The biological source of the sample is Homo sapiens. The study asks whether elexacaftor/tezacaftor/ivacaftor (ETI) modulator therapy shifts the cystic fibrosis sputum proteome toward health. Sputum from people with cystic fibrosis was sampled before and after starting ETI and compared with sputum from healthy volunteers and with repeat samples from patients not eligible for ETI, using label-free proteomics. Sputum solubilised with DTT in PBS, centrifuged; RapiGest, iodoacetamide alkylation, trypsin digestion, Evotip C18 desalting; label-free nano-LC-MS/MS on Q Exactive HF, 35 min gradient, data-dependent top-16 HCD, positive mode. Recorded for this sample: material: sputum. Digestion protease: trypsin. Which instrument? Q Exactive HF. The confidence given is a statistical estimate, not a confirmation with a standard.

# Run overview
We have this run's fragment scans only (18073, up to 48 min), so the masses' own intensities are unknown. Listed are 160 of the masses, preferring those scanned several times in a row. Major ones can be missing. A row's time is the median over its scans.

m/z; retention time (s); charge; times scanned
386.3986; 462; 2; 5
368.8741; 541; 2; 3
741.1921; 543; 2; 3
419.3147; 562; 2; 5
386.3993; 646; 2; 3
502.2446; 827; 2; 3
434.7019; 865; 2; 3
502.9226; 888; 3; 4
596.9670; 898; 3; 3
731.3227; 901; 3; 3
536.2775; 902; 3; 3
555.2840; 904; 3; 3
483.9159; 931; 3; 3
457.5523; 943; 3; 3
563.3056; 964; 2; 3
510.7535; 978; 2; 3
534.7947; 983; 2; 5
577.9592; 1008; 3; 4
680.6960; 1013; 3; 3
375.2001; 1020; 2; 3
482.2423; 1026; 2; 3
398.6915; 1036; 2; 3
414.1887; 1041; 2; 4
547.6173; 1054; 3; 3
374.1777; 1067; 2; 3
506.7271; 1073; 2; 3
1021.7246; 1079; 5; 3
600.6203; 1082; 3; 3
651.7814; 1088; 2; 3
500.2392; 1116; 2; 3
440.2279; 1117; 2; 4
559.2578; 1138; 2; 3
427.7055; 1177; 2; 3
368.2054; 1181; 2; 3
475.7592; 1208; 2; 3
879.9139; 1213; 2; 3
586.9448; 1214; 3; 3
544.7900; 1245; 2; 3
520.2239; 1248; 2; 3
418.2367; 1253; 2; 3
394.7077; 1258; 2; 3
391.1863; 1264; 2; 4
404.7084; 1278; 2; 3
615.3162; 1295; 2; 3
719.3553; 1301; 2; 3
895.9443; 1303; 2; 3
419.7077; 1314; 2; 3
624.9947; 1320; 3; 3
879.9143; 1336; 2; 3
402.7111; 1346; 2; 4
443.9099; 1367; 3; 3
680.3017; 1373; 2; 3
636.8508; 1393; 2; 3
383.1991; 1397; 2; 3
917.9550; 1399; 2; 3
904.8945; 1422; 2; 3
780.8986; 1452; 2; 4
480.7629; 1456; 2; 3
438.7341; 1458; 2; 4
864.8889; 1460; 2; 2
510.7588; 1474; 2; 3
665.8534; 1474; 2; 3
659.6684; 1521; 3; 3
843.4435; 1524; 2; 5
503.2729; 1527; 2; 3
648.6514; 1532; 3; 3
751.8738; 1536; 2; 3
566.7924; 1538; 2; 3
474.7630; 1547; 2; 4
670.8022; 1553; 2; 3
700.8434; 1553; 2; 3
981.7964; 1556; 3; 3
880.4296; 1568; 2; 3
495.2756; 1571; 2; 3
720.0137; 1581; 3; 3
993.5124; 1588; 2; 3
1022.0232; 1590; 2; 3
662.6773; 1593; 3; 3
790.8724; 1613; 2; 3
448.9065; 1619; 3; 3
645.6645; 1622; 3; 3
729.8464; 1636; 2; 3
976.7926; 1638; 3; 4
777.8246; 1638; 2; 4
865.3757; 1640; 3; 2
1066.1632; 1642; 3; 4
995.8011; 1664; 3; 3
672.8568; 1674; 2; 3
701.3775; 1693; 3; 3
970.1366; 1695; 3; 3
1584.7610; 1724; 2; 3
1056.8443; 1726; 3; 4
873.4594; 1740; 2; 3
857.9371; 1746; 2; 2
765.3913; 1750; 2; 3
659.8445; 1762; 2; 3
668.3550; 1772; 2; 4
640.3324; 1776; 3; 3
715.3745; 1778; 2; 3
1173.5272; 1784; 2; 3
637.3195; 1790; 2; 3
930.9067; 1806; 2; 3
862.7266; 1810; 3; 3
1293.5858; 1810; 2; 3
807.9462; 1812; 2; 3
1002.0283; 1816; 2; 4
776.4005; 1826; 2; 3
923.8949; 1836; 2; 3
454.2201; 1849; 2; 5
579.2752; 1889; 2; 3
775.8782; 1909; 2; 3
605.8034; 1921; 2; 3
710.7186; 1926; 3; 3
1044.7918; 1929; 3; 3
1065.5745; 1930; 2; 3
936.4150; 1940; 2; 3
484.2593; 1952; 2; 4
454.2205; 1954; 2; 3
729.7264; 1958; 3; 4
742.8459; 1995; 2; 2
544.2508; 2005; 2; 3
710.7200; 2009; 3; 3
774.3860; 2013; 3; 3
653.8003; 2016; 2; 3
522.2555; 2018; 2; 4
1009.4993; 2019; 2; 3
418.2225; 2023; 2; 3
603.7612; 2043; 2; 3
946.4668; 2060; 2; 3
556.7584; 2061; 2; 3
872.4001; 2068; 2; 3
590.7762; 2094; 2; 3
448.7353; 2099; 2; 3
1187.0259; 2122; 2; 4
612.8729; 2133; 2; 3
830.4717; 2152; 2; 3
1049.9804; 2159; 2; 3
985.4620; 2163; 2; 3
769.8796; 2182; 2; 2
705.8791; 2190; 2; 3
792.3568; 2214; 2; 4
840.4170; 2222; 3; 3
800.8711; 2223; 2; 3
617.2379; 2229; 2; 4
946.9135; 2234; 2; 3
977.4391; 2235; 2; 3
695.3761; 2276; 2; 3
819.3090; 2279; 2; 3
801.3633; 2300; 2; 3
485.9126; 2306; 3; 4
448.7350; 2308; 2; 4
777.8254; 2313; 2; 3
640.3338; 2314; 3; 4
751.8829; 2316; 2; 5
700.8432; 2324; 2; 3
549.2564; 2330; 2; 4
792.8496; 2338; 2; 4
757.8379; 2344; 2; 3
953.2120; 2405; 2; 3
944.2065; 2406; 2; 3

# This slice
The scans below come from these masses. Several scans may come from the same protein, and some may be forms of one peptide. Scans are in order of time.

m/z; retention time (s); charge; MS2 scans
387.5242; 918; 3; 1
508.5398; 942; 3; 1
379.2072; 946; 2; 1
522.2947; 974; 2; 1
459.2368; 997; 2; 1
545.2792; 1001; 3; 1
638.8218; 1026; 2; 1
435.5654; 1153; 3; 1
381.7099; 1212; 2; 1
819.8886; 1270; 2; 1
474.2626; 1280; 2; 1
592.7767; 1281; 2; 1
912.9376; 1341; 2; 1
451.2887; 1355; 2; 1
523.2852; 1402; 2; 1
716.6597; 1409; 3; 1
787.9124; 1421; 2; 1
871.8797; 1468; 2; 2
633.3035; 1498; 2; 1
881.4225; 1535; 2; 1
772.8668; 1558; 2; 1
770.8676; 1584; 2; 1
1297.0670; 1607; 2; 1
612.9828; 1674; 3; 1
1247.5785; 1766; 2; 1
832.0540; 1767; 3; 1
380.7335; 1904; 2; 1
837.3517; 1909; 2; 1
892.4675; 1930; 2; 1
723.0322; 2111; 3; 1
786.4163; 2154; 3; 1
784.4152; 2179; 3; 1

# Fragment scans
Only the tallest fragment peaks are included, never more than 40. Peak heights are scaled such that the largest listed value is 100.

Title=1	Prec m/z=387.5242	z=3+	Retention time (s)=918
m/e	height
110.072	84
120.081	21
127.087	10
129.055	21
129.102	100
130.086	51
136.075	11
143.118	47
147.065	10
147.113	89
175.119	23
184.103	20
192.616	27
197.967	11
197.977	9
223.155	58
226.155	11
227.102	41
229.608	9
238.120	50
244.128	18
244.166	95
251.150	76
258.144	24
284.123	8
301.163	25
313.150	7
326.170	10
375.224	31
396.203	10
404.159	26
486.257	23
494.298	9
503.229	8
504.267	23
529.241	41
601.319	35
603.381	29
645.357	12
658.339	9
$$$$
Ions assigned: 147.113 (y1 +K), 375.224 (y3 +VE), 504.267 (y4 +E), 601.319 (y5 +P), 301.163 (y5^2), 658.339 (y6 +G), 244.128 (b2 +KD), 404.159 (b3 +C(cam)), 503.229 (b4 +V), 129.102 (y1-H2O), 130.086 (y1-NH3), 258.144 (y2-H2O), 486.257 (y4-H2O), 227.102 (b2-NH3), 284.123 (internal GPE), 326.170 (internal PEV)
What it could be: {"KDC(cam)VGPEVEK": 0.99}

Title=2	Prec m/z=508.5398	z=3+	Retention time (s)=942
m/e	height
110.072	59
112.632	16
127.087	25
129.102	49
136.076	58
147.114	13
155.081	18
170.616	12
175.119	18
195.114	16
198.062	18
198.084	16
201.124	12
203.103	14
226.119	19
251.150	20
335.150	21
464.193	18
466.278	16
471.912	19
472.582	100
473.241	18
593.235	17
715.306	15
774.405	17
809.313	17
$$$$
Ions assigned: 175.119 (y1 +R), 335.150 (y2 +C(cam)), 464.193 (y3 +E), 593.235 (y4 +E), 809.313 (y6 +SE), 251.150 (b2 +IH), 715.306 (b6), 110.072 (immonium H), 136.076 (immonium Y)
What it could be: {"IHEDGYSEEEC(cam)R": 0.99}

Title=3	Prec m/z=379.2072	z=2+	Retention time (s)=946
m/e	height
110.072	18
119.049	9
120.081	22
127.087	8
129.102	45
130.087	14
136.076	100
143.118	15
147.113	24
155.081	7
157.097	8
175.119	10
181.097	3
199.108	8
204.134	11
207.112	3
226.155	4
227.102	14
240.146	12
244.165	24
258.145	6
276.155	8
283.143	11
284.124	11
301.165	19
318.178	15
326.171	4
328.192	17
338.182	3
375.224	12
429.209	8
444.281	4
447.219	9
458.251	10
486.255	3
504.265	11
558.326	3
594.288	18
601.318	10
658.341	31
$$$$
Relative to scan 1, this peptide measures about 403.15 Da lighter. Recurring here: that scan's y1, y3, y4, y5, y5^2 and y6.
Ions assigned: 147.113 (y1 +K), 276.155 (y2 +E), 375.224 (y3 +V), 504.265 (y4 +E), 601.318 (y5 +P), 301.165 (y5^2), 658.341 (y6 +G), 157.097 (b2 +VG), 130.087 (y1-NH3), 258.145 (y2-H2O), 486.255 (y4-H2O), 129.102 (a2), 226.155 (a3), 284.124 (internal GPE), 326.171 (internal PEV)
What it could be: {"VGPEVEK": 0.99}

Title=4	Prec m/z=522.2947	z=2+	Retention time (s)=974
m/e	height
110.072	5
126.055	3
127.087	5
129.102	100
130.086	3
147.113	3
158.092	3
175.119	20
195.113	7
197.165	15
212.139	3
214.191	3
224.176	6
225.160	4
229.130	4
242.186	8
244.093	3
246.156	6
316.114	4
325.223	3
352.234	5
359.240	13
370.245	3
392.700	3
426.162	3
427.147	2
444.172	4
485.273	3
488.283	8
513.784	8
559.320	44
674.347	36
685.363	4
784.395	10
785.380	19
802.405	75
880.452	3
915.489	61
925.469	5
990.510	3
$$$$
Ions assigned: 175.119 (y1 +R), 246.156 (y2 +A), 359.240 (y3 +I), 488.283 (y4 +E), 559.320 (y5 +A), 674.347 (y6 +D), 802.405 (y7 +Q), 915.489 (y8 +L), 242.186 (b2 +KL), 370.245 (b3 +Q), 485.273 (b4 +D), 158.092 (y1-NH3), 229.130 (y2-NH3), 784.395 (y7-H2O), 785.380 (y7-NH3), 392.700 (y7-H2O^2), 224.176 (b2-H2O), 225.160 (b2-NH3), 352.234 (b3-H2O), 214.191 (a2), 513.784 (precursor-NH3^2), 244.093 (internal QD), 316.114 (internal DAE), 444.172 (internal QDAE)
What it could be: {"KLQDAEIAR": 0.99}

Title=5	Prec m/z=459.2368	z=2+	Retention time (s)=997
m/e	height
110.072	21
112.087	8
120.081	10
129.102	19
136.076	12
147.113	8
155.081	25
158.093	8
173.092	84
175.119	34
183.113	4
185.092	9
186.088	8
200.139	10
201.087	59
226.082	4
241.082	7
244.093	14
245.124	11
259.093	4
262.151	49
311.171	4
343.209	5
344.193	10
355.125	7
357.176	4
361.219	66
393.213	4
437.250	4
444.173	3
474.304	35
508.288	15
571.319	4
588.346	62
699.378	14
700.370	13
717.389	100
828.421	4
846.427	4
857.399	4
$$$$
Ions assigned: 175.119 (y1 +R), 262.151 (y2 +S), 361.219 (y3 +V), 474.304 (y4 +I), 588.346 (y5 +N), 717.389 (y6 +E), 846.427 (y7 +E), 201.087 (b2 +AE), 444.173 (b4 +EN), 158.093 (y1-NH3), 245.124 (y2-NH3), 343.209 (y3-H2O), 344.193 (y3-NH3), 571.319 (y5-NH3), 699.378 (y6-H2O), 828.421 (y7-H2O), 173.092 (a2), 226.082 (internal EN-H2O), 241.082 (internal EE-H2O), 244.093 (internal EN), 259.093 (internal EE), 357.176 (internal ENI), 112.087 (immonium R-NH3)
What it could be: {"AEENIVSR": 0.99}

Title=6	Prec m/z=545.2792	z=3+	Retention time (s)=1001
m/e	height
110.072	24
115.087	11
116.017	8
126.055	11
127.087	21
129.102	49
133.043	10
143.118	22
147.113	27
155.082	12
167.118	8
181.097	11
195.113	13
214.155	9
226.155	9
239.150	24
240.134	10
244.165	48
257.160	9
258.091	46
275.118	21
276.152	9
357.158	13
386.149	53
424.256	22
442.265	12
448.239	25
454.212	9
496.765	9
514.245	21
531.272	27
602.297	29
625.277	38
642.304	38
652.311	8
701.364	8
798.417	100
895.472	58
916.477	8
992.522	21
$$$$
Ions assigned: 147.113 (y1 +K), 244.165 (y2 +P), 442.265 (y4 +PT), 602.297 (y5 +C(cam)), 701.364 (y6 +V), 798.417 (y7 +P), 895.472 (y8 +P), 448.239 (y8^2), 992.522 (y9 +P), 496.765 (y9^2), 257.160 (b2 +KQ), 514.245 (b4 +PC(cam)), 642.304 (b5 +Q), 129.102 (y1-H2O), 226.155 (y2-H2O), 424.256 (y4-H2O), 239.150 (b2-H2O), 240.134 (b2-NH3), 625.277 (b5-NH3), 167.118 (internal PP-CO), 195.113 (internal PP), 258.091 (internal PC(cam)), 357.158 (internal PVC(cam)), 386.149 (internal QPC(cam)), 454.212 (internal PPVC(cam)), 652.311 (internal PPVC(cam)PT), 133.043 (immonium C(cam))
What it could be: {"KQPC(cam)QPPPVC(cam)PTPK": 0.99}

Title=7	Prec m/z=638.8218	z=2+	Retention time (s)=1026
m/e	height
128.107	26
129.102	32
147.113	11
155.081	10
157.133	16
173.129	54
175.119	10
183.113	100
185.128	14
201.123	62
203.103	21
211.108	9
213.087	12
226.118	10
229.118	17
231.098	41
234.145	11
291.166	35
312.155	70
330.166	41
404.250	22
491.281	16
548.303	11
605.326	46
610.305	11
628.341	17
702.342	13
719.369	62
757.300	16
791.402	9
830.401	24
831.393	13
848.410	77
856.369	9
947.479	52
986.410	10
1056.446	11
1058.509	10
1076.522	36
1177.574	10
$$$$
Ions assigned: 147.113 (y1 +K), 234.145 (y2 +S), 291.166 (y3 +G), 404.250 (y4 +L), 491.281 (y5 +S), 548.303 (y6 +G), 605.326 (y7 +G), 719.369 (y8 +N), 848.410 (y9 +E), 947.479 (y10 +V), 1076.522 (y11 +E), 1177.574 (y12 +T), 201.123 (b2 +VT), 330.166 (b3 +E), 129.102 (y1-H2O), 702.342 (y8-NH3), 830.401 (y9-H2O), 1058.509 (y11-H2O), 183.113 (b2-H2O), 312.155 (b3-H2O), 856.369 (b9-NH3), 173.129 (a2), 203.103 (internal TE-CO), 211.108 (internal EV-H2O), 213.087 (internal TE-H2O), 229.118 (internal EV), 231.098 (internal TE)
What it could be: {"VTEVENGGSLGSK": 0.99}

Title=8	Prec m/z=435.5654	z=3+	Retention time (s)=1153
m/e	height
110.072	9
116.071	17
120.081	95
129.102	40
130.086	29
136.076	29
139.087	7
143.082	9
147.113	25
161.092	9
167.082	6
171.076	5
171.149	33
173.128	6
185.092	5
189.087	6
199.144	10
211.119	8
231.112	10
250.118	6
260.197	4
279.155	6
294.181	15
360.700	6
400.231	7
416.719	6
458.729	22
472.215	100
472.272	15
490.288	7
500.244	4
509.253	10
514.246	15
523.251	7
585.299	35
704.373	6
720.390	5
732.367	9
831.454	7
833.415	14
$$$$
Ions assigned: 147.113 (y1 +K), 260.197 (y2 +I), 490.288 (y4 +ET), 523.251 (b10^2), 129.102 (y1-H2O), 130.086 (y1-NH3), 472.272 (y4-H2O), 514.246 (b10-H2O^2)
What it could be: {"ASRISGQDETIK": 0.80}

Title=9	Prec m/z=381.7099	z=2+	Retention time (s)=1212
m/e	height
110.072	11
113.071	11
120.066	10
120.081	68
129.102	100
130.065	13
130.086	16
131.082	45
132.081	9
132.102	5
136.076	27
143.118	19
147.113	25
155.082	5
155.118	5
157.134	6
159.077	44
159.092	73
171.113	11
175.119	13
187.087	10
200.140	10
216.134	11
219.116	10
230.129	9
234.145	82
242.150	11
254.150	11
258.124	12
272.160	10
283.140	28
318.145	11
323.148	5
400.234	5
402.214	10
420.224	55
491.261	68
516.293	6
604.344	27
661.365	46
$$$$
Ions assigned: 147.113 (y1 +K), 234.145 (y2 +S), 420.224 (y3 +W), 491.261 (y4 +A), 604.344 (y5 +L), 661.365 (y6 +G), 159.077 (b2 +TG), 272.160 (b3 +L), 129.102 (y1-H2O), 130.086 (y1-NH3), 216.134 (y2-H2O), 402.214 (y3-H2O), 254.150 (b3-H2O), 131.082 (a2), 143.118 (internal GL-CO), 171.113 (internal GL), 230.129 (internal AW-CO), 242.150 (internal GLA), 258.124 (internal AW), 159.092 (immonium W)
What it could be: {"TGLAWSK": 0.99}

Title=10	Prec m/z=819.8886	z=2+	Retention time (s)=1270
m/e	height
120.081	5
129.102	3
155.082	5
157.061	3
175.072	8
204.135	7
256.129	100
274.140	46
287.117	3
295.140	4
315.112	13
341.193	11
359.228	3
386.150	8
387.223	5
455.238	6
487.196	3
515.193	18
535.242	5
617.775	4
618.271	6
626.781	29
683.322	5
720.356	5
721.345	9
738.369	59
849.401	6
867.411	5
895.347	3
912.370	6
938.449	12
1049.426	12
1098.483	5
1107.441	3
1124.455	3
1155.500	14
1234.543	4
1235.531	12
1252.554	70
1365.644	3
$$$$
Ions assigned: 204.135 (y2 +GK), 341.193 (y3 +H), 455.238 (y4 +N), 738.369 (y6 +PW), 867.411 (y7 +E), 938.449 (y8 +A), 1098.483 (y9 +C(cam)), 1155.500 (y10 +G), 1252.554 (y11 +P), 626.781 (y11^2), 1365.644 (y12 +L), 683.322 (y12^2), 175.072 (b2 +SS), 274.140 (b3 +V), 387.223 (b4 +L), 129.102 (y1-H2O), 721.345 (y6-NH3), 849.401 (y7-H2O), 1234.543 (y11-H2O), 1235.531 (y11-NH3), 617.775 (y11-H2O^2), 618.271 (y11-NH3^2), 157.061 (b2-H2O), 256.129 (b3-H2O), 359.228 (a4), 155.082 (internal PG), 315.112 (internal PGC(cam)), 386.150 (internal PGC(cam)A), 515.193 (internal PGC(cam)AE), 535.242 (internal PWNH)
What it could be: {"SSVLPGC(cam)AEPWNHGK": 0.99}

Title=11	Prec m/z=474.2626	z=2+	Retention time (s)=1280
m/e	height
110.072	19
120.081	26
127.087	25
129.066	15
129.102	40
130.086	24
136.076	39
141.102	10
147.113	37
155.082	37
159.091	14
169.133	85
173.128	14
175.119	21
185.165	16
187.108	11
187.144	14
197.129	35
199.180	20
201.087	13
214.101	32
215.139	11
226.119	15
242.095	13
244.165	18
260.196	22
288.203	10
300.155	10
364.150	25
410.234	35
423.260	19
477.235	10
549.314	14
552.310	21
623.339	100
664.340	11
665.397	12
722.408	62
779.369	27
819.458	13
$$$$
Ions assigned: 147.113 (y1 +K), 260.196 (y2 +L), 423.260 (y3 +Y), 623.339 (y5 +AE), 722.408 (y6 +V), 819.458 (y7 +P), 410.234 (y7^2), 129.066 (b2 +AG), 226.119 (b3 +P), 129.102 (y1-H2O), 130.086 (y1-NH3), 127.087 (internal GP-CO), 155.082 (internal GP), 169.133 (internal PV-CO), 197.129 (internal PV), 201.087 (internal AE), 300.155 (internal VAE), 364.150 (internal AEY), 477.235 (internal AEYL), 136.076 (immonium Y)
What it could be: {"AGPVAEYLK": 0.99}

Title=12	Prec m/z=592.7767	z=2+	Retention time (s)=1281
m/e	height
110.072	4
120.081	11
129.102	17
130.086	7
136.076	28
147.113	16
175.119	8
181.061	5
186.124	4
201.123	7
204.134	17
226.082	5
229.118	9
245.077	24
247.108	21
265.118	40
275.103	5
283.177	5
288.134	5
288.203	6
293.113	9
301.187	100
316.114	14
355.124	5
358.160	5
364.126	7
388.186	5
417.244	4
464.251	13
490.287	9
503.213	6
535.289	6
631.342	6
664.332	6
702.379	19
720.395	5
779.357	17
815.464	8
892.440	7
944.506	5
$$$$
Ions assigned: 147.113 (y1 +K), 204.134 (y2 +G), 301.187 (y3 +P), 464.251 (y4 +Y), 535.289 (y5 +A), 664.332 (y6 +E), 779.357 (y7 +D), 892.440 (y8 +L), 293.113 (b2 +EY), 129.102 (y1-H2O), 130.086 (y1-NH3), 186.124 (y2-H2O), 283.177 (y3-H2O), 275.103 (b2-H2O), 388.186 (b3-H2O), 503.213 (b4-H2O), 265.118 (a2), 201.123 (internal LD-CO), 229.118 (internal LD), 245.077 (internal DE), 316.114 (internal DEA), 358.160 (internal LDE), 136.076 (immonium Y)
What it could be: {"EYLDEAYPGK": 0.99}

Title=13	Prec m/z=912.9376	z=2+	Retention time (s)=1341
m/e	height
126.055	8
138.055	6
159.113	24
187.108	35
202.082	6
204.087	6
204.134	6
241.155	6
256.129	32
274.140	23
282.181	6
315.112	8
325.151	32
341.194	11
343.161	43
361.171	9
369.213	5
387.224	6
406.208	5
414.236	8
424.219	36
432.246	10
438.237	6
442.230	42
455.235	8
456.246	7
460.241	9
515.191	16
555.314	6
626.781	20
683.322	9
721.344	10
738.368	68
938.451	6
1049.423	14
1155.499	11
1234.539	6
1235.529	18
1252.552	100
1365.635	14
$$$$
Compared with scan 10, the neutral mass is about 186.10 Da heavier. The peaks in common include that scan's y4, y6, y8, y10, y11, y11^2, y12 and y12^2. Shifted by that mass: scan 10's b2 to 361.171 (b4 here), b3 to 460.241 (b5 here).
Ions assigned: 204.134 (y2 +GK), 341.194 (y3 +H), 455.235 (y4 +N), 738.368 (y6 +PW), 938.451 (y8 +AE), 1155.499 (y10 +GC(cam)), 1252.552 (y11 +P), 626.781 (y11^2), 1365.635 (y12 +L), 683.322 (y12^2), 187.108 (b2 +SV), 274.140 (b3 +S), 361.171 (b4 +S), 460.241 (b5 +V), 721.344 (y6-NH3), 1234.539 (y11-H2O), 1235.529 (y11-NH3), 256.129 (b3-H2O), 343.161 (b4-H2O), 442.230 (b5-H2O), 555.314 (b6-H2O), 159.113 (a2), 432.246 (a5), 315.112 (internal PGC(cam)), 387.224 (internal SSVL), 515.191 (internal PGC(cam)AE)
What it could be: {"SVSSVLPGC(cam)AEPWNHGK": 0.99}

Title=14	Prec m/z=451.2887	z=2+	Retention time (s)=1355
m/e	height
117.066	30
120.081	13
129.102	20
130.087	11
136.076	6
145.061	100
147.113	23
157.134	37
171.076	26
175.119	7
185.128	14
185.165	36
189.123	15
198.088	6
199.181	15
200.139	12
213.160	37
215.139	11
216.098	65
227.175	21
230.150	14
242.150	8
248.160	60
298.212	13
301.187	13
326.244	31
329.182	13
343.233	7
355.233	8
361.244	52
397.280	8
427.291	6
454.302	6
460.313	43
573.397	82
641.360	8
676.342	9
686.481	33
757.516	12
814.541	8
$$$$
Ions assigned: 147.113 (y1 +K), 248.160 (y2 +T), 361.244 (y3 +L), 460.313 (y4 +V), 573.397 (y5 +I), 686.481 (y6 +I), 757.516 (y7 +A), 814.541 (y8 +G), 145.061 (b2 +SG), 216.098 (b3 +A), 329.182 (b4 +I), 129.102 (y1-H2O), 130.087 (y1-NH3), 230.150 (y2-H2O), 343.233 (y3-H2O), 198.088 (b3-H2O), 117.066 (a2), 301.187 (a4), 157.134 (internal AI-CO), 185.128 (internal AI), 185.165 (internal IV-CO), 199.181 (internal II-CO), 213.160 (internal IV), 215.139 (internal LT), 227.175 (internal II), 242.150 (internal GAI), 298.212 (internal AII), 326.244 (internal IIV), 355.233 (internal GAII), 397.280 (internal AIIV), 427.291 (internal IVLT)
What it could be: {"SGAIIVLTK": 0.99}

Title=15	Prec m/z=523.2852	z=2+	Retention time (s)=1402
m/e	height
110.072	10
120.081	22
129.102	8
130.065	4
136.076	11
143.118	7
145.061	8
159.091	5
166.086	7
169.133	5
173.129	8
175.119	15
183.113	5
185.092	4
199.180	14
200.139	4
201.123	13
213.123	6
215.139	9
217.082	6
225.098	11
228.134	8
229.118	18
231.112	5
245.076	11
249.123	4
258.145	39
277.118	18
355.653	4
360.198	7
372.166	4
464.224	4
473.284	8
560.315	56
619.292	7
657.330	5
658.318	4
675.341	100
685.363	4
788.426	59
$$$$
Ions assigned: 175.119 (y1 +R), 360.198 (y3 +NA), 473.284 (y4 +L), 560.315 (y5 +S), 675.341 (y6 +D), 788.426 (y7 +I), 145.061 (b2 +SG), 258.145 (b3 +L), 657.330 (y6-H2O), 658.318 (y6-NH3), 173.129 (internal SL-CO), 183.113 (internal SL-H2O), 200.139 (internal LN-CO), 201.123 (internal SL), 228.134 (internal LN), 229.118 (internal ID)
What it could be: {"SGLIDSLNAR": 0.99}

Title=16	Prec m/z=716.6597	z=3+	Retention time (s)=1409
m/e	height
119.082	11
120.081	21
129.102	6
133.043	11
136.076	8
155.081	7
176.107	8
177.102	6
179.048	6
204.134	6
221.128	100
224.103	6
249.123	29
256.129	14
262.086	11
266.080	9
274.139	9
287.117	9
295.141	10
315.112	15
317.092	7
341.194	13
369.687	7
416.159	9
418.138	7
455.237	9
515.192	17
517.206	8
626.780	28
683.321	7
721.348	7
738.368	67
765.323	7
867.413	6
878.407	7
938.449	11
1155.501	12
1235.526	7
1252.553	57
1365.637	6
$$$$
Compared with scan 13, this peptide measures about 323.10 Da heavier. Recurring here: that scan's y4, y6, y8, y10, y11, y11^2, y12 and y12^2.
Ions assigned: 204.134 (y2 +GK), 341.194 (y3 +H), 455.237 (y4 +N), 738.368 (y6 +PW), 369.687 (y6^2), 867.413 (y7 +E), 938.449 (y8 +A), 1155.501 (y10 +GC(cam)), 1252.553 (y11 +P), 626.780 (y11^2), 1365.637 (y12 +L), 683.321 (y12^2), 129.102 (y1-H2O), 721.348 (y6-NH3), 1235.526 (y11-NH3), 765.323 (b7-H2O), 878.407 (b8-H2O), 133.043 (a1), 155.081 (internal PG), 256.129 (internal SVS-H2O), 274.139 (internal SVS), 315.112 (internal PGC(cam)), 418.138 (internal GC(cam)AE), 515.192 (internal PGC(cam)AE), 136.076 (immonium Y)
What it could be: {"C(cam)YSVSSVLPGC(cam)AEPWNHGK": 0.99}

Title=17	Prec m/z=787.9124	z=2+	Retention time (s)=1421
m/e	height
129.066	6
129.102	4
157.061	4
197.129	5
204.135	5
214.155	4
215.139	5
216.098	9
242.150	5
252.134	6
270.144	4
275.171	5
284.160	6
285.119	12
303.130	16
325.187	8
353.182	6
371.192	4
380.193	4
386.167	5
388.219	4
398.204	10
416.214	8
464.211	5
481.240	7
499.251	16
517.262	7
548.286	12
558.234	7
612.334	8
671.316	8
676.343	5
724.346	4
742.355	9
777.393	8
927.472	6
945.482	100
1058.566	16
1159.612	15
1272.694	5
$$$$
Ions assigned: 204.135 (y2 +GK), 275.171 (y3 +A), 548.286 (y5 +C(cam)L), 676.343 (y6 +Q), 777.393 (y7 +T), 945.482 (y9 +PA), 1058.566 (y10 +L), 1159.612 (y11 +T), 1272.694 (y12 +L), 303.130 (b3 +SSQ), 416.214 (b4 +L), 517.262 (b5 +T), 129.102 (y1-H2O), 380.193 (y7-H2O^2), 927.472 (y9-H2O), 157.061 (b2-H2O), 285.119 (b3-H2O), 398.204 (b4-H2O), 499.251 (b5-H2O), 612.334 (b6-H2O), 388.219 (a4), 129.066 (internal AG), 197.129 (internal LT-H2O), 214.155 (internal QL-CO), 215.139 (internal LT), 216.098 (internal SQ), 242.150 (internal QL), 252.134 (internal PAT-H2O), 270.144 (internal PAT), 558.234 (internal PATQC(cam)), 671.316 (internal PATQC(cam)L)
What it could be: {"SSQLTLPATQC(cam)LAGK": 0.99}

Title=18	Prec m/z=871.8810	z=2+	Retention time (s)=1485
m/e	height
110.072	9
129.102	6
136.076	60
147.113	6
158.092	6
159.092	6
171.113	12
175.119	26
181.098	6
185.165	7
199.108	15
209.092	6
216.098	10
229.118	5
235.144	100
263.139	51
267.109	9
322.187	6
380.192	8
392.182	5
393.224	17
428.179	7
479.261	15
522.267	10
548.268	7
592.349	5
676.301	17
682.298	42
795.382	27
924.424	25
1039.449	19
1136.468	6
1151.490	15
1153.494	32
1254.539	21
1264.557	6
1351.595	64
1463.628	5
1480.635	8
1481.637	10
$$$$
Ions assigned: 175.119 (y1 +R), 322.187 (y2 +F), 393.224 (y3 +A), 522.267 (y4 +E), 682.298 (y5 +C(cam)), 795.382 (y6 +I), 924.424 (y7 +E), 1039.449 (y8 +D), 1153.494 (y9 +N), 1254.539 (y10 +T), 1351.595 (y11 +P), 676.301 (y11^2), 1480.635 (y12 +E), 263.139 (b2 +YV), 392.182 (b3 +E), 158.092 (y1-NH3), 1136.468 (y9-NH3), 235.144 (a2), 171.113 (internal PT-CO), 181.098 (internal PT-H2O), 199.108 (internal PT), 216.098 (internal TN), 229.118 (internal VE), 428.179 (internal PTND), 136.076 (immonium Y), 1481.637 (y12 13C)
What it could be: {"YVEPTNDEIC(cam)EAFR": 0.90}

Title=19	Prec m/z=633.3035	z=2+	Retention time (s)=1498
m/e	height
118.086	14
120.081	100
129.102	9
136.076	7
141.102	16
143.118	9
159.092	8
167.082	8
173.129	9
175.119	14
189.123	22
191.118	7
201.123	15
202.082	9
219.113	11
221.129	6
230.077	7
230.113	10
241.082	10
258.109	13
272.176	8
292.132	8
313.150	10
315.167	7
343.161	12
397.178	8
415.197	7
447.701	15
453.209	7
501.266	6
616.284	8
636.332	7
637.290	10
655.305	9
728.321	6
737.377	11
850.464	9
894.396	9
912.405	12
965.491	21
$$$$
Ions assigned: 118.086 (y1 +V), 189.123 (y2 +A), 258.109 (b2 +QE), 728.321 (b7), 241.082 (b2-NH3), 912.405 (b9-H2O), 230.113 (a2), 313.150 (internal PSQ), 120.081 (immonium F)
What it could be: {"QEPSQGTTTFAV": 0.80}

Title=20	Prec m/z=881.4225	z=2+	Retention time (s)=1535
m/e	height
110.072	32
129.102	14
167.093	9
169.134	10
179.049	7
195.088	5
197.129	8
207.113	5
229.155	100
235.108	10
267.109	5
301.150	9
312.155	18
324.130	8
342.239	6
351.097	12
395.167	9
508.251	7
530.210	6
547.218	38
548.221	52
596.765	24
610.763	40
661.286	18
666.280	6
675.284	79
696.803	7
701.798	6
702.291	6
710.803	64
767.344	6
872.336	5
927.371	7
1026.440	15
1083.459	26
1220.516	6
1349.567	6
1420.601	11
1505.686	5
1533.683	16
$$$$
Ions assigned: 229.155 (y2 +PL), 342.239 (y3 +L), 301.150 (b3 +KGD), 927.371 (b8), 1026.440 (b9 +V), 1083.459 (b10 +G), 1220.516 (b11 +H), 610.763 (b11^2), 1349.567 (b12 +E), 675.284 (b12^2), 1420.601 (b13 +A), 710.803 (b13^2), 1533.683 (b14 +L), 767.344 (b14^2), 666.280 (b12-H2O^2), 701.798 (b13-H2O^2), 702.291 (b13-NH3^2), 1505.686 (a14), 167.093 (internal GH-CO), 195.088 (internal GH), 207.113 (internal FS-CO), 235.108 (internal FS), 267.109 (internal HE), 324.130 (internal GHE), 395.167 (internal GHEA), 110.072 (immonium H)
What it could be: {"KGDTFSC(cam)MVGHEALPL": 0.90}

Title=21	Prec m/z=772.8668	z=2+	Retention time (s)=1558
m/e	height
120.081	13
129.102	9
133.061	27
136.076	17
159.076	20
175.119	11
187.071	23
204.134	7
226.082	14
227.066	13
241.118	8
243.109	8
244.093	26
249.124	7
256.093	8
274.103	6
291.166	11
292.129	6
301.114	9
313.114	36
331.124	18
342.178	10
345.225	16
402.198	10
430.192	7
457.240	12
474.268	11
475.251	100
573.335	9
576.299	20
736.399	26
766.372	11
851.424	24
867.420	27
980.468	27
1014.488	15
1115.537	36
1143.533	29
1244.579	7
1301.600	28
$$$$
Ions assigned: 204.134 (y2 +GK), 291.166 (y3 +S), 475.251 (y5 +PS), 576.299 (y6 +T), 766.372 (y7 +W(kyn)), 867.420 (y8 +T), 1014.488 (y9 +F), 1115.537 (y10 +T), 187.071 (b2 +DA), 274.103 (b3 +S), 331.124 (b4 +G), 430.192 (b5 +V), 129.102 (y1-H2O), 457.240 (y5-H2O), 256.093 (b3-H2O), 313.114 (b4-H2O), 159.076 (a2), 402.198 (a5), 249.124 (internal TF), 292.129 (internal TW(kyn)), 120.081 (immonium F)
What it could be: {"DASGVTFTW(kyn)TPSSGK": 0.90}

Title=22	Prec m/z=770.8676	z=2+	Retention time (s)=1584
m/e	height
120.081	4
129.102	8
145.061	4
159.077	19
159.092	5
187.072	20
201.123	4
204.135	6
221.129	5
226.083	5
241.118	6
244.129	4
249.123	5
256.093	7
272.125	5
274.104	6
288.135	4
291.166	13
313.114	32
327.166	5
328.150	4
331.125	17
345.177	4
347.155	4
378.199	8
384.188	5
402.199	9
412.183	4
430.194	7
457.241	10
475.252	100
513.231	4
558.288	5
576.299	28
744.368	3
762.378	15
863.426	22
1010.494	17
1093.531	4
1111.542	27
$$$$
Compared with scan 21, the neutral mass is about 4.00 Da lighter. Shared peaks include that scan's b2, b3, b4, b5, y2, y3, y5 and y6. Moved by the same mass: scan 21's y7 to 762.378, y8 to 863.426, y9 to 1010.494, y10 to 1111.542.
Ions assigned: 204.135 (y2 +GK), 291.166 (y3 +S), 378.199 (y4 +S), 475.252 (y5 +P), 576.299 (y6 +T), 762.378 (y7 +W), 863.426 (y8 +T), 1010.494 (y9 +F), 1111.542 (y10 +T), 187.072 (b2 +DA), 274.104 (b3 +S), 331.125 (b4 +G), 430.194 (b5 +V), 129.102 (y1-H2O), 457.241 (y5-H2O), 558.288 (y6-H2O), 744.368 (y7-H2O), 1093.531 (y10-H2O), 256.093 (b3-H2O), 313.114 (b4-H2O), 412.183 (b5-H2O), 513.231 (b6-H2O), 159.077 (a2), 402.199 (a5), 145.061 (internal SG), 201.123 (internal VT), 221.129 (internal TF-CO), 244.129 (internal SGV), 249.123 (internal TF), 272.125 (internal PSS), 288.135 (internal TW), 345.177 (internal SGVT), 120.081 (immonium F), 159.092 (immonium W)
What it could be: {"DASGVTFTWTPSSGK": 0.99}

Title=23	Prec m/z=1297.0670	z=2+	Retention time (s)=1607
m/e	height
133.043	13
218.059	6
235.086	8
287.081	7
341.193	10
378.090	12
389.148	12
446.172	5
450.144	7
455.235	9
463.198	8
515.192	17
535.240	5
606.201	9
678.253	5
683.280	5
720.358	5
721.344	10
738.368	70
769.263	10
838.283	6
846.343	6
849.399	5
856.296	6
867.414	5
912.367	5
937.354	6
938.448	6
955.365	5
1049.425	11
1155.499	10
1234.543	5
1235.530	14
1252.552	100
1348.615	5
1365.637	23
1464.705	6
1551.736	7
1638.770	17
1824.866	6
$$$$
Against scan 16, the neutral mass is about 445.16 Da heavier. Recurring here: scan 16's y3, y4, y6, y7, y8, y10, y11 and y12.
Ions assigned: 341.193 (y3 +HGK), 455.235 (y4 +N), 738.368 (y6 +PW), 867.414 (y7 +E), 938.448 (y8 +A), 1155.499 (y10 +GC(cam)), 1252.552 (y11 +P), 1365.637 (y12 +L), 1464.705 (y13 +V), 1551.736 (y14 +S), 1638.770 (y15 +S), 1824.866 (y17 +SV), 389.148 (b3 +DLC(cam)), 446.172 (b4 +G), 606.201 (b5 +C(cam)), 769.263 (b6 +Y), 856.296 (b7 +S), 955.365 (b8 +V), 721.344 (y6-NH3), 849.399 (y7-H2O), 1234.543 (y11-H2O), 1235.530 (y11-NH3), 1348.615 (y12-NH3), 838.283 (b7-H2O), 937.354 (b8-H2O), 218.059 (internal C(cam)G), 378.090 (internal C(cam)GC(cam)), 515.192 (internal PGC(cam)AE), 535.240 (internal PWNH), 133.043 (immonium C(cam))
What it could be: {"DLC(cam)GC(cam)YSVSSVLPGC(cam)AEPWNHGK": 0.99}

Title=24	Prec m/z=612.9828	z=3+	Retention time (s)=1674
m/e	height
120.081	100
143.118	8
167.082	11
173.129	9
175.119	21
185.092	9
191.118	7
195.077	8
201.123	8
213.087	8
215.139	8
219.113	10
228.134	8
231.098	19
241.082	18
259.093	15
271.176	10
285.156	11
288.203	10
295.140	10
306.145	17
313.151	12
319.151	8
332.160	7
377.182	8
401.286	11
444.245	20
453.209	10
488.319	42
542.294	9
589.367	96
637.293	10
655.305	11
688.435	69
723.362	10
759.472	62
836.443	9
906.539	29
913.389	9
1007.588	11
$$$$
Ions assigned: 175.119 (y1 +R), 288.203 (y2 +L), 401.286 (y3 +I), 488.319 (y4 +S), 589.367 (y5 +T), 688.435 (y6 +V), 759.472 (y7 +A), 906.539 (y8 +F), 1007.588 (y9 +T), 259.093 (b2 +Q(deam)E), 271.176 (y2-NH3), 241.082 (b2-H2O), 913.389 (b9-H2O), 231.098 (a2), 167.082 (internal PS-H2O), 173.129 (internal VT-CO), 185.092 (internal PS), 191.118 (internal FA-CO), 201.123 (internal VT), 219.113 (internal FA), 295.140 (internal PSQ-H2O), 313.151 (internal PSQ), 120.081 (immonium F)
What it could be: {"Q(deam)EPSQGTTTFAVTSILR": 0.98}

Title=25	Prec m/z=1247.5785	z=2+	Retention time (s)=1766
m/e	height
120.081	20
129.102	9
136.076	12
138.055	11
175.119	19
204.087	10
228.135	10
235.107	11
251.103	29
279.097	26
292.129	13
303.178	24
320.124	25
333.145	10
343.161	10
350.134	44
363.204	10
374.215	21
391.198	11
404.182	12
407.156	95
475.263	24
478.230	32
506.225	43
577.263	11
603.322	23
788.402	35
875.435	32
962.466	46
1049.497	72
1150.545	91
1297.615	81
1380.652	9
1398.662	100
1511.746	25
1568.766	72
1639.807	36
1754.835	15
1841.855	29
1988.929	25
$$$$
Ions assigned: 175.119 (y1 +R), 303.178 (y2 +Q), 374.215 (y3 +A), 475.263 (y4 +T), 603.322 (y5 +Q), 788.402 (y7 +GQ), 875.435 (y8 +S), 962.466 (y9 +S), 1049.497 (y10 +S), 1150.545 (y11 +T), 1297.615 (y12 +F), 1398.662 (y13 +T), 1511.746 (y14 +L), 1568.766 (y15 +G), 1639.807 (y16 +A), 1754.835 (y17 +D), 1841.855 (y18 +S), 1988.929 (y19 +F), 279.097 (b2 +DY), 350.134 (b3 +A), 407.156 (b4 +G), 506.225 (b5 +V), 1380.652 (y13-H2O), 251.103 (a2), 478.230 (a5), 228.135 (internal AGV), 235.107 (internal YA), 292.129 (internal YAG), 391.198 (internal YAGV), 120.081 (immonium F), 136.076 (immonium Y)
What it could be: {"DYAGVFSDAGLTFTSSSGQQTAQR": 0.99}

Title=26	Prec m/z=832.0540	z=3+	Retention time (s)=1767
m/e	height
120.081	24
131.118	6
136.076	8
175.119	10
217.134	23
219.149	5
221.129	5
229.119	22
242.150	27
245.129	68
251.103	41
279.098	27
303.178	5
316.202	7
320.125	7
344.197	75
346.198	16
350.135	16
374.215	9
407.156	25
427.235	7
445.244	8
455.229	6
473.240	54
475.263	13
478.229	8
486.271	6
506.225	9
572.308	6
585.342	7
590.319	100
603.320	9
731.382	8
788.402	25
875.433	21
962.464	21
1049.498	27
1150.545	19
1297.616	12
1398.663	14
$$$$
The same neutral mass as scan 25, at another charge and at about the same time. Recurring here: scan 25's y5, y7, y8, y9, y10, y11, y12 and y13.
Ions assigned: 175.119 (y1 +R), 303.178 (y2 +Q), 374.215 (y3 +A), 475.263 (y4 +T), 603.320 (y5 +Q), 731.382 (y6 +Q), 788.402 (y7 +G), 875.433 (y8 +S), 962.464 (y9 +S), 1049.498 (y10 +S), 1150.545 (y11 +T), 1297.616 (y12 +F), 1398.663 (y13 +T), 279.098 (b2 +DY), 350.135 (b3 +A), 407.156 (b4 +G), 506.225 (b5 +V), 251.103 (a2), 478.229 (a5), 242.150 (internal AGL), 120.081 (immonium F), 136.076 (immonium Y)
What it could be: {"DYAGVFSDAGLTFTSSSGQQTAQR": 0.99}

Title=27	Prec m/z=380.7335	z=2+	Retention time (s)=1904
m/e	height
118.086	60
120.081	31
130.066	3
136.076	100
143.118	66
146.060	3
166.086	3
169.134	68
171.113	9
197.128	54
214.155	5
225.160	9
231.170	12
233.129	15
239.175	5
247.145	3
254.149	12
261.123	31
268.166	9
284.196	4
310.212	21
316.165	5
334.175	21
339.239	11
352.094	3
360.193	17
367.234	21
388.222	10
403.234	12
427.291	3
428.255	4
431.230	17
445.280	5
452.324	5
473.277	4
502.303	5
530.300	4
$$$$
Ions assigned: 118.086 (y1 +V), 231.170 (y2 +L), 427.291 (y4 +PV), 171.113 (b2 +LG), 334.175 (b3 +Y), 431.230 (b4 +P), 530.300 (b5 +V), 316.165 (b3-H2O), 143.118 (a2), 403.234 (a4), 502.303 (a5), 169.134 (internal PV-CO), 197.128 (internal PV), 233.129 (internal YP-CO), 261.123 (internal YP), 310.212 (internal PVL), 360.193 (internal YPV), 473.277 (internal YPVL), 136.076 (immonium Y)
What it could be: {"LGYPVLV": 0.95}

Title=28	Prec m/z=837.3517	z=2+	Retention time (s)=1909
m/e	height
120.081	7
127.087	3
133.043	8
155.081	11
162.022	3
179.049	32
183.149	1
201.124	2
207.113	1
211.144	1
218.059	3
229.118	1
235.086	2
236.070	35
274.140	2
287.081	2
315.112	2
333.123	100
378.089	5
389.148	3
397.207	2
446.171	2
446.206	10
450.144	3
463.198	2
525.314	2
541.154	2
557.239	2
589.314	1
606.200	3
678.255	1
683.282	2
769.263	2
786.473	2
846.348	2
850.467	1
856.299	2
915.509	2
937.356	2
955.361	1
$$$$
Against scan 23, this peptide measures about 919.43 Da lighter. Shared peaks include scan 23's b3, b4, b5, b6, b7 and b8. Shifted by that mass: scan 23's y10 to 236.070 (y2 here), y11 to 333.123 (y3 here), y12 to 446.206 (y4 here).
Ions assigned: 179.049 (y1 +C(cam)), 236.070 (y2 +G), 333.123 (y3 +P), 446.206 (y4 +L), 229.118 (b2 +DL), 389.148 (b3 +C(cam)), 446.171 (b4 +G), 606.200 (b5 +C(cam)), 769.263 (b6 +Y), 856.299 (b7 +S), 955.361 (b8 +V), 218.059 (y2-H2O), 315.112 (y3-H2O), 937.356 (b8-H2O), 201.124 (a2), 127.087 (internal PG-CO), 155.081 (internal PG), 183.149 (internal LP-CO), 211.144 (internal LP), 274.140 (internal SVS), 378.089 (internal C(cam)GC(cam)), 541.154 (internal C(cam)GC(cam)Y), 133.043 (immonium C(cam))
What it could be: {"DLC(cam)GC(cam)YSVSSVLPGC(cam)": 0.99}

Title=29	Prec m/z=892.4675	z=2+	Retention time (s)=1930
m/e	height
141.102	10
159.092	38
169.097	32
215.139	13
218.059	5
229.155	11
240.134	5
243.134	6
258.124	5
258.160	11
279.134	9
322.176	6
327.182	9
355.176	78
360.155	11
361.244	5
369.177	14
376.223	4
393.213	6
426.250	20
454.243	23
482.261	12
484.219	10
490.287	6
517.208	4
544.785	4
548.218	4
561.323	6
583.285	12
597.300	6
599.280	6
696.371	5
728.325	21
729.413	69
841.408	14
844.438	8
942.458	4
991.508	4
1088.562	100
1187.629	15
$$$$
Ions assigned: 361.244 (y3 +ITK), 490.287 (y4 +Q(deam)), 561.323 (y5 +A), 729.413 (y7 +PA), 844.438 (y8 +D), 991.508 (y9 +F), 1088.562 (y10 +P), 544.785 (y10^2), 1187.629 (y11 +V), 243.134 (b2 +EI), 597.300 (b5 +PAW), 696.371 (b6 +V), 322.176 (b3-H2O), 393.213 (b4-H2O), 215.139 (a2), 141.102 (internal PA-CO), 169.097 (internal PA), 240.134 (internal PAA), 258.124 (internal AW), 355.176 (internal PAW), 360.155 (internal PFD), 369.177 (internal PAAQ(deam)), 454.243 (internal PAWV), 482.261 (internal PAAQ(deam)I), 599.280 (internal PFDPAA), 159.092 (immonium W)
What it could be: {"EIPAWVPFDPAAQ(deam)ITK": 0.99}

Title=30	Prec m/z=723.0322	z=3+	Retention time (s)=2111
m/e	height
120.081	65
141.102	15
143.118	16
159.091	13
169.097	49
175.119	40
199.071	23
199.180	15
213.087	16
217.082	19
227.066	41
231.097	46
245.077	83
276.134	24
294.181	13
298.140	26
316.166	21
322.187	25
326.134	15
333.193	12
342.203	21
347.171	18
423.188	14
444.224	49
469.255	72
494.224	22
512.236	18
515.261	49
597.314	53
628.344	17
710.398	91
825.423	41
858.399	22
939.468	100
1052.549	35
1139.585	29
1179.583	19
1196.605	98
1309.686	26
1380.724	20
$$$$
Ions assigned: 175.119 (y1 +R), 322.187 (y2 +F), 469.255 (y3 +F), 597.314 (y4 +Q), 710.398 (y5 +L), 825.423 (y6 +D), 939.468 (y7 +N), 1052.549 (y8 +L), 1139.585 (y9 +S), 1196.605 (y10 +G), 1309.686 (y11 +L), 1380.724 (y12 +A), 245.077 (b2 +ED), 512.236 (b5 +VPA), 858.399 (b8 +FQA), 1179.583 (y10-NH3), 227.066 (b2-H2O), 326.134 (b3-H2O), 423.188 (b4-H2O), 494.224 (b5-H2O), 217.082 (a2), 141.102 (internal PA-CO), 169.097 (internal PA), 276.134 (internal FQ), 316.166 (internal PAF), 347.171 (internal AFQ), 444.224 (internal PAFQ), 515.261 (internal PAFQA), 628.344 (internal PAFQAL), 120.081 (immonium F)
What it could be: {"EDVPAFQALGSLNDLQFFR": 0.99}

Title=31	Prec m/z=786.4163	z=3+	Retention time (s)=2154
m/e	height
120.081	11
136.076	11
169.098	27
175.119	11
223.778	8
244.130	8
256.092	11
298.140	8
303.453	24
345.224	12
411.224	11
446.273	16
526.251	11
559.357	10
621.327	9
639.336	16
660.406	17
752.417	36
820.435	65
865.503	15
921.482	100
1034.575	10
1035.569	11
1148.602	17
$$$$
Ions assigned: 175.119 (y1 +R), 345.224 (y3 +GL), 446.273 (y4 +T), 559.357 (y5 +L), 660.406 (y6 +T), 820.435 (y7 +C(cam)), 921.482 (y8 +T), 1034.575 (y9 +L), 1148.602 (y10 +N), 169.098 (b2 +PA), 411.224 (b4 +LE), 526.251 (b5 +D), 639.336 (b6 +L), 752.417 (b7 +L), 865.503 (b8 +L), 621.327 (b6-H2O)
What it could be: {"PALEDLLLGSEANLTC(cam)TLTGLR": 0.99}

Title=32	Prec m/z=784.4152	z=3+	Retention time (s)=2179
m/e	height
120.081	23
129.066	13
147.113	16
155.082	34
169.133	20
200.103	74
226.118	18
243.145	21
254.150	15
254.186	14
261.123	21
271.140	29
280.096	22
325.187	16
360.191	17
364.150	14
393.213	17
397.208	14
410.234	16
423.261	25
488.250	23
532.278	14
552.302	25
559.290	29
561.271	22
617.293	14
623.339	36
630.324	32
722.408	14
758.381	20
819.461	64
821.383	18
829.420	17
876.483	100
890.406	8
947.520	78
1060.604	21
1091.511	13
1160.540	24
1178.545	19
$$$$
Relative to scan 11, this peptide measures about 1403.71 Da heavier. Recurring here: that scan's b2, y1, y3, y5, y6, y7 and y7^2.
Ions assigned: 147.113 (y1 +K), 423.261 (y3 +YL), 552.302 (y4 +E), 623.339 (y5 +A), 722.408 (y6 +V), 819.461 (y7 +P), 410.234 (y7^2), 876.483 (y8 +G), 947.520 (y9 +A), 1060.604 (y10 +L), 129.066 (b2 +AG), 200.103 (b3 +A), 271.140 (b4 +A), 630.324 (b7 +PYV), 758.381 (b8 +Q), 829.420 (b9 +A), 1091.511 (b11 +FD), 1178.545 (b12 +S), 1160.540 (b12-H2O), 243.145 (a4), 155.082 (internal GP), 226.118 (internal AGP), 254.150 (internal GPV), 261.123 (internal PY), 325.187 (internal AGPV), 360.191 (internal PYV), 364.150 (internal AEY), 397.208 (internal PVAE), 488.250 (internal PYVQ), 559.290 (internal PYVQA), 120.081 (immonium F)
What it could be: {"AGAAPYVQAFDSLLAGPVAEYLK": 0.99}

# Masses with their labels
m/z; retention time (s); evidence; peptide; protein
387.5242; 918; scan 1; KDC(cam)VGPEVEK; PGK1
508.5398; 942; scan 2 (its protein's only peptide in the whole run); IHEDGYSEEEC(cam)R; GNAI2 (rests on one peptide)
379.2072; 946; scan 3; VGPEVEK; PGK1
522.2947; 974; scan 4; KLQDAEIAR; S100A6
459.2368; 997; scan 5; AEENIVSR; C3
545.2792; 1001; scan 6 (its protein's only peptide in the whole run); KQPC(cam)QPPPVC(cam)PTPK; SPRR2B (or a close relative) (rests on one peptide)
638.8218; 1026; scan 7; VTEVENGGSLGSK; PKM
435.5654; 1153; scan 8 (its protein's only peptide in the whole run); ASRISGQDETIK (uncertain); USP9Y, if the peptide is right (rests on one peptide)
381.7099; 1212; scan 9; TGLAWSK; CAP1
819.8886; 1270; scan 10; SSVLPGC(cam)AEPWNHGK; IGHA1
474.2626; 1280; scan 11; AGPVAEYLK; CAP1
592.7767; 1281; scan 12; EYLDEAYPGK; GSTO1
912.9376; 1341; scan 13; SVSSVLPGC(cam)AEPWNHGK; IGHA1
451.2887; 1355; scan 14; SGAIIVLTK; PKM
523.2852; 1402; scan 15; SGLIDSLNAR; SLC44A4
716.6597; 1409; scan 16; C(cam)YSVSSVLPGC(cam)AEPWNHGK; IGHA1
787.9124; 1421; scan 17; SSQLTLPATQC(cam)LAGK; IGHA1
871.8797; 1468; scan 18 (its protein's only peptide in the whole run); YVEPTNDEIC(cam)EAFR; GC (rests on one peptide)
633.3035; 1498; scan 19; QEPSQGTTTFAV (uncertain); IGHA1, if the peptide is right
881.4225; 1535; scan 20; KGDTFSC(cam)MVGHEALPL; IGHA1
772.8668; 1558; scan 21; DASGVTFTW(kyn)TPSSGK; IGHA1
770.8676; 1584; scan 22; DASGVTFTWTPSSGK; IGHA1
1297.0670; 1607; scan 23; DLC(cam)GC(cam)YSVSSVLPGC(cam)AEPWNHGK; IGHA1
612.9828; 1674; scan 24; Q(deam)EPSQGTTTFAVTSILR; IGHA1
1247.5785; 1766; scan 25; DYAGVFSDAGLTFTSSSGQQTAQR; C3
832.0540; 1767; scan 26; DYAGVFSDAGLTFTSSSGQQTAQR; C3
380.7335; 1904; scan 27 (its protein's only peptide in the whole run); LGYPVLV; CAD (rests on one peptide)
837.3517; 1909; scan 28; DLC(cam)GC(cam)YSVSSVLPGC(cam); IGHA1 (or a close relative)
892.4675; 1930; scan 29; EIPAWVPFDPAAQ(deam)ITK; AZGP1
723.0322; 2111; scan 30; EDVPAFQALGSLNDLQFFR; AZGP1
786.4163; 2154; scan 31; PALEDLLLGSEANLTC(cam)TLTGLR; IGHA1 (or a close relative)
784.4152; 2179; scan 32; AGAAPYVQAFDSLLAGPVAEYLK; CAP1

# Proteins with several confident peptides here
- Scans 1 and 3: 2 peptides of Phosphoglycerate kinase 1 (PGK1, P00558). These scans cover residues 97-106 of its 417 residues.
- Scans 5, 25 and 26: 2 peptides of Complement C3 (C3, P01024). These scans cover residues 634-657 and 757-764 of its 1663 residues.
- Scans 7 and 14: 2 peptides of Pyruvate kinase PKM (PKM, P14618). These scans cover residues 194-206 and 425-433 of its 531 residues.
- Scans 9, 11 and 32: 3 peptides of Adenylyl cyclase-associated protein 1 (CAP1, Q01518). These scans cover residues 38-60 and 203-209 of its 475 residues.
- Scans 10, 13, 16, 17, 20, 21, 22, 23, 24, 28 and 31: 10 peptides of Immunoglobulin heavy constant alpha 1 (IGHA1, P01876). These scans cover residues 67-81, 132-168, 178-200, 283-299 and 307-322 of its 398 residues. 2 of the peptides could also come from a close relative. Scan 19 may belong here too.
- Scans 29 and 30: 2 peptides of Zinc-alpha-2-glycoprotein (AZGP1, P25311). These scans cover residues 42-60 and 150-165 of its 298 residues.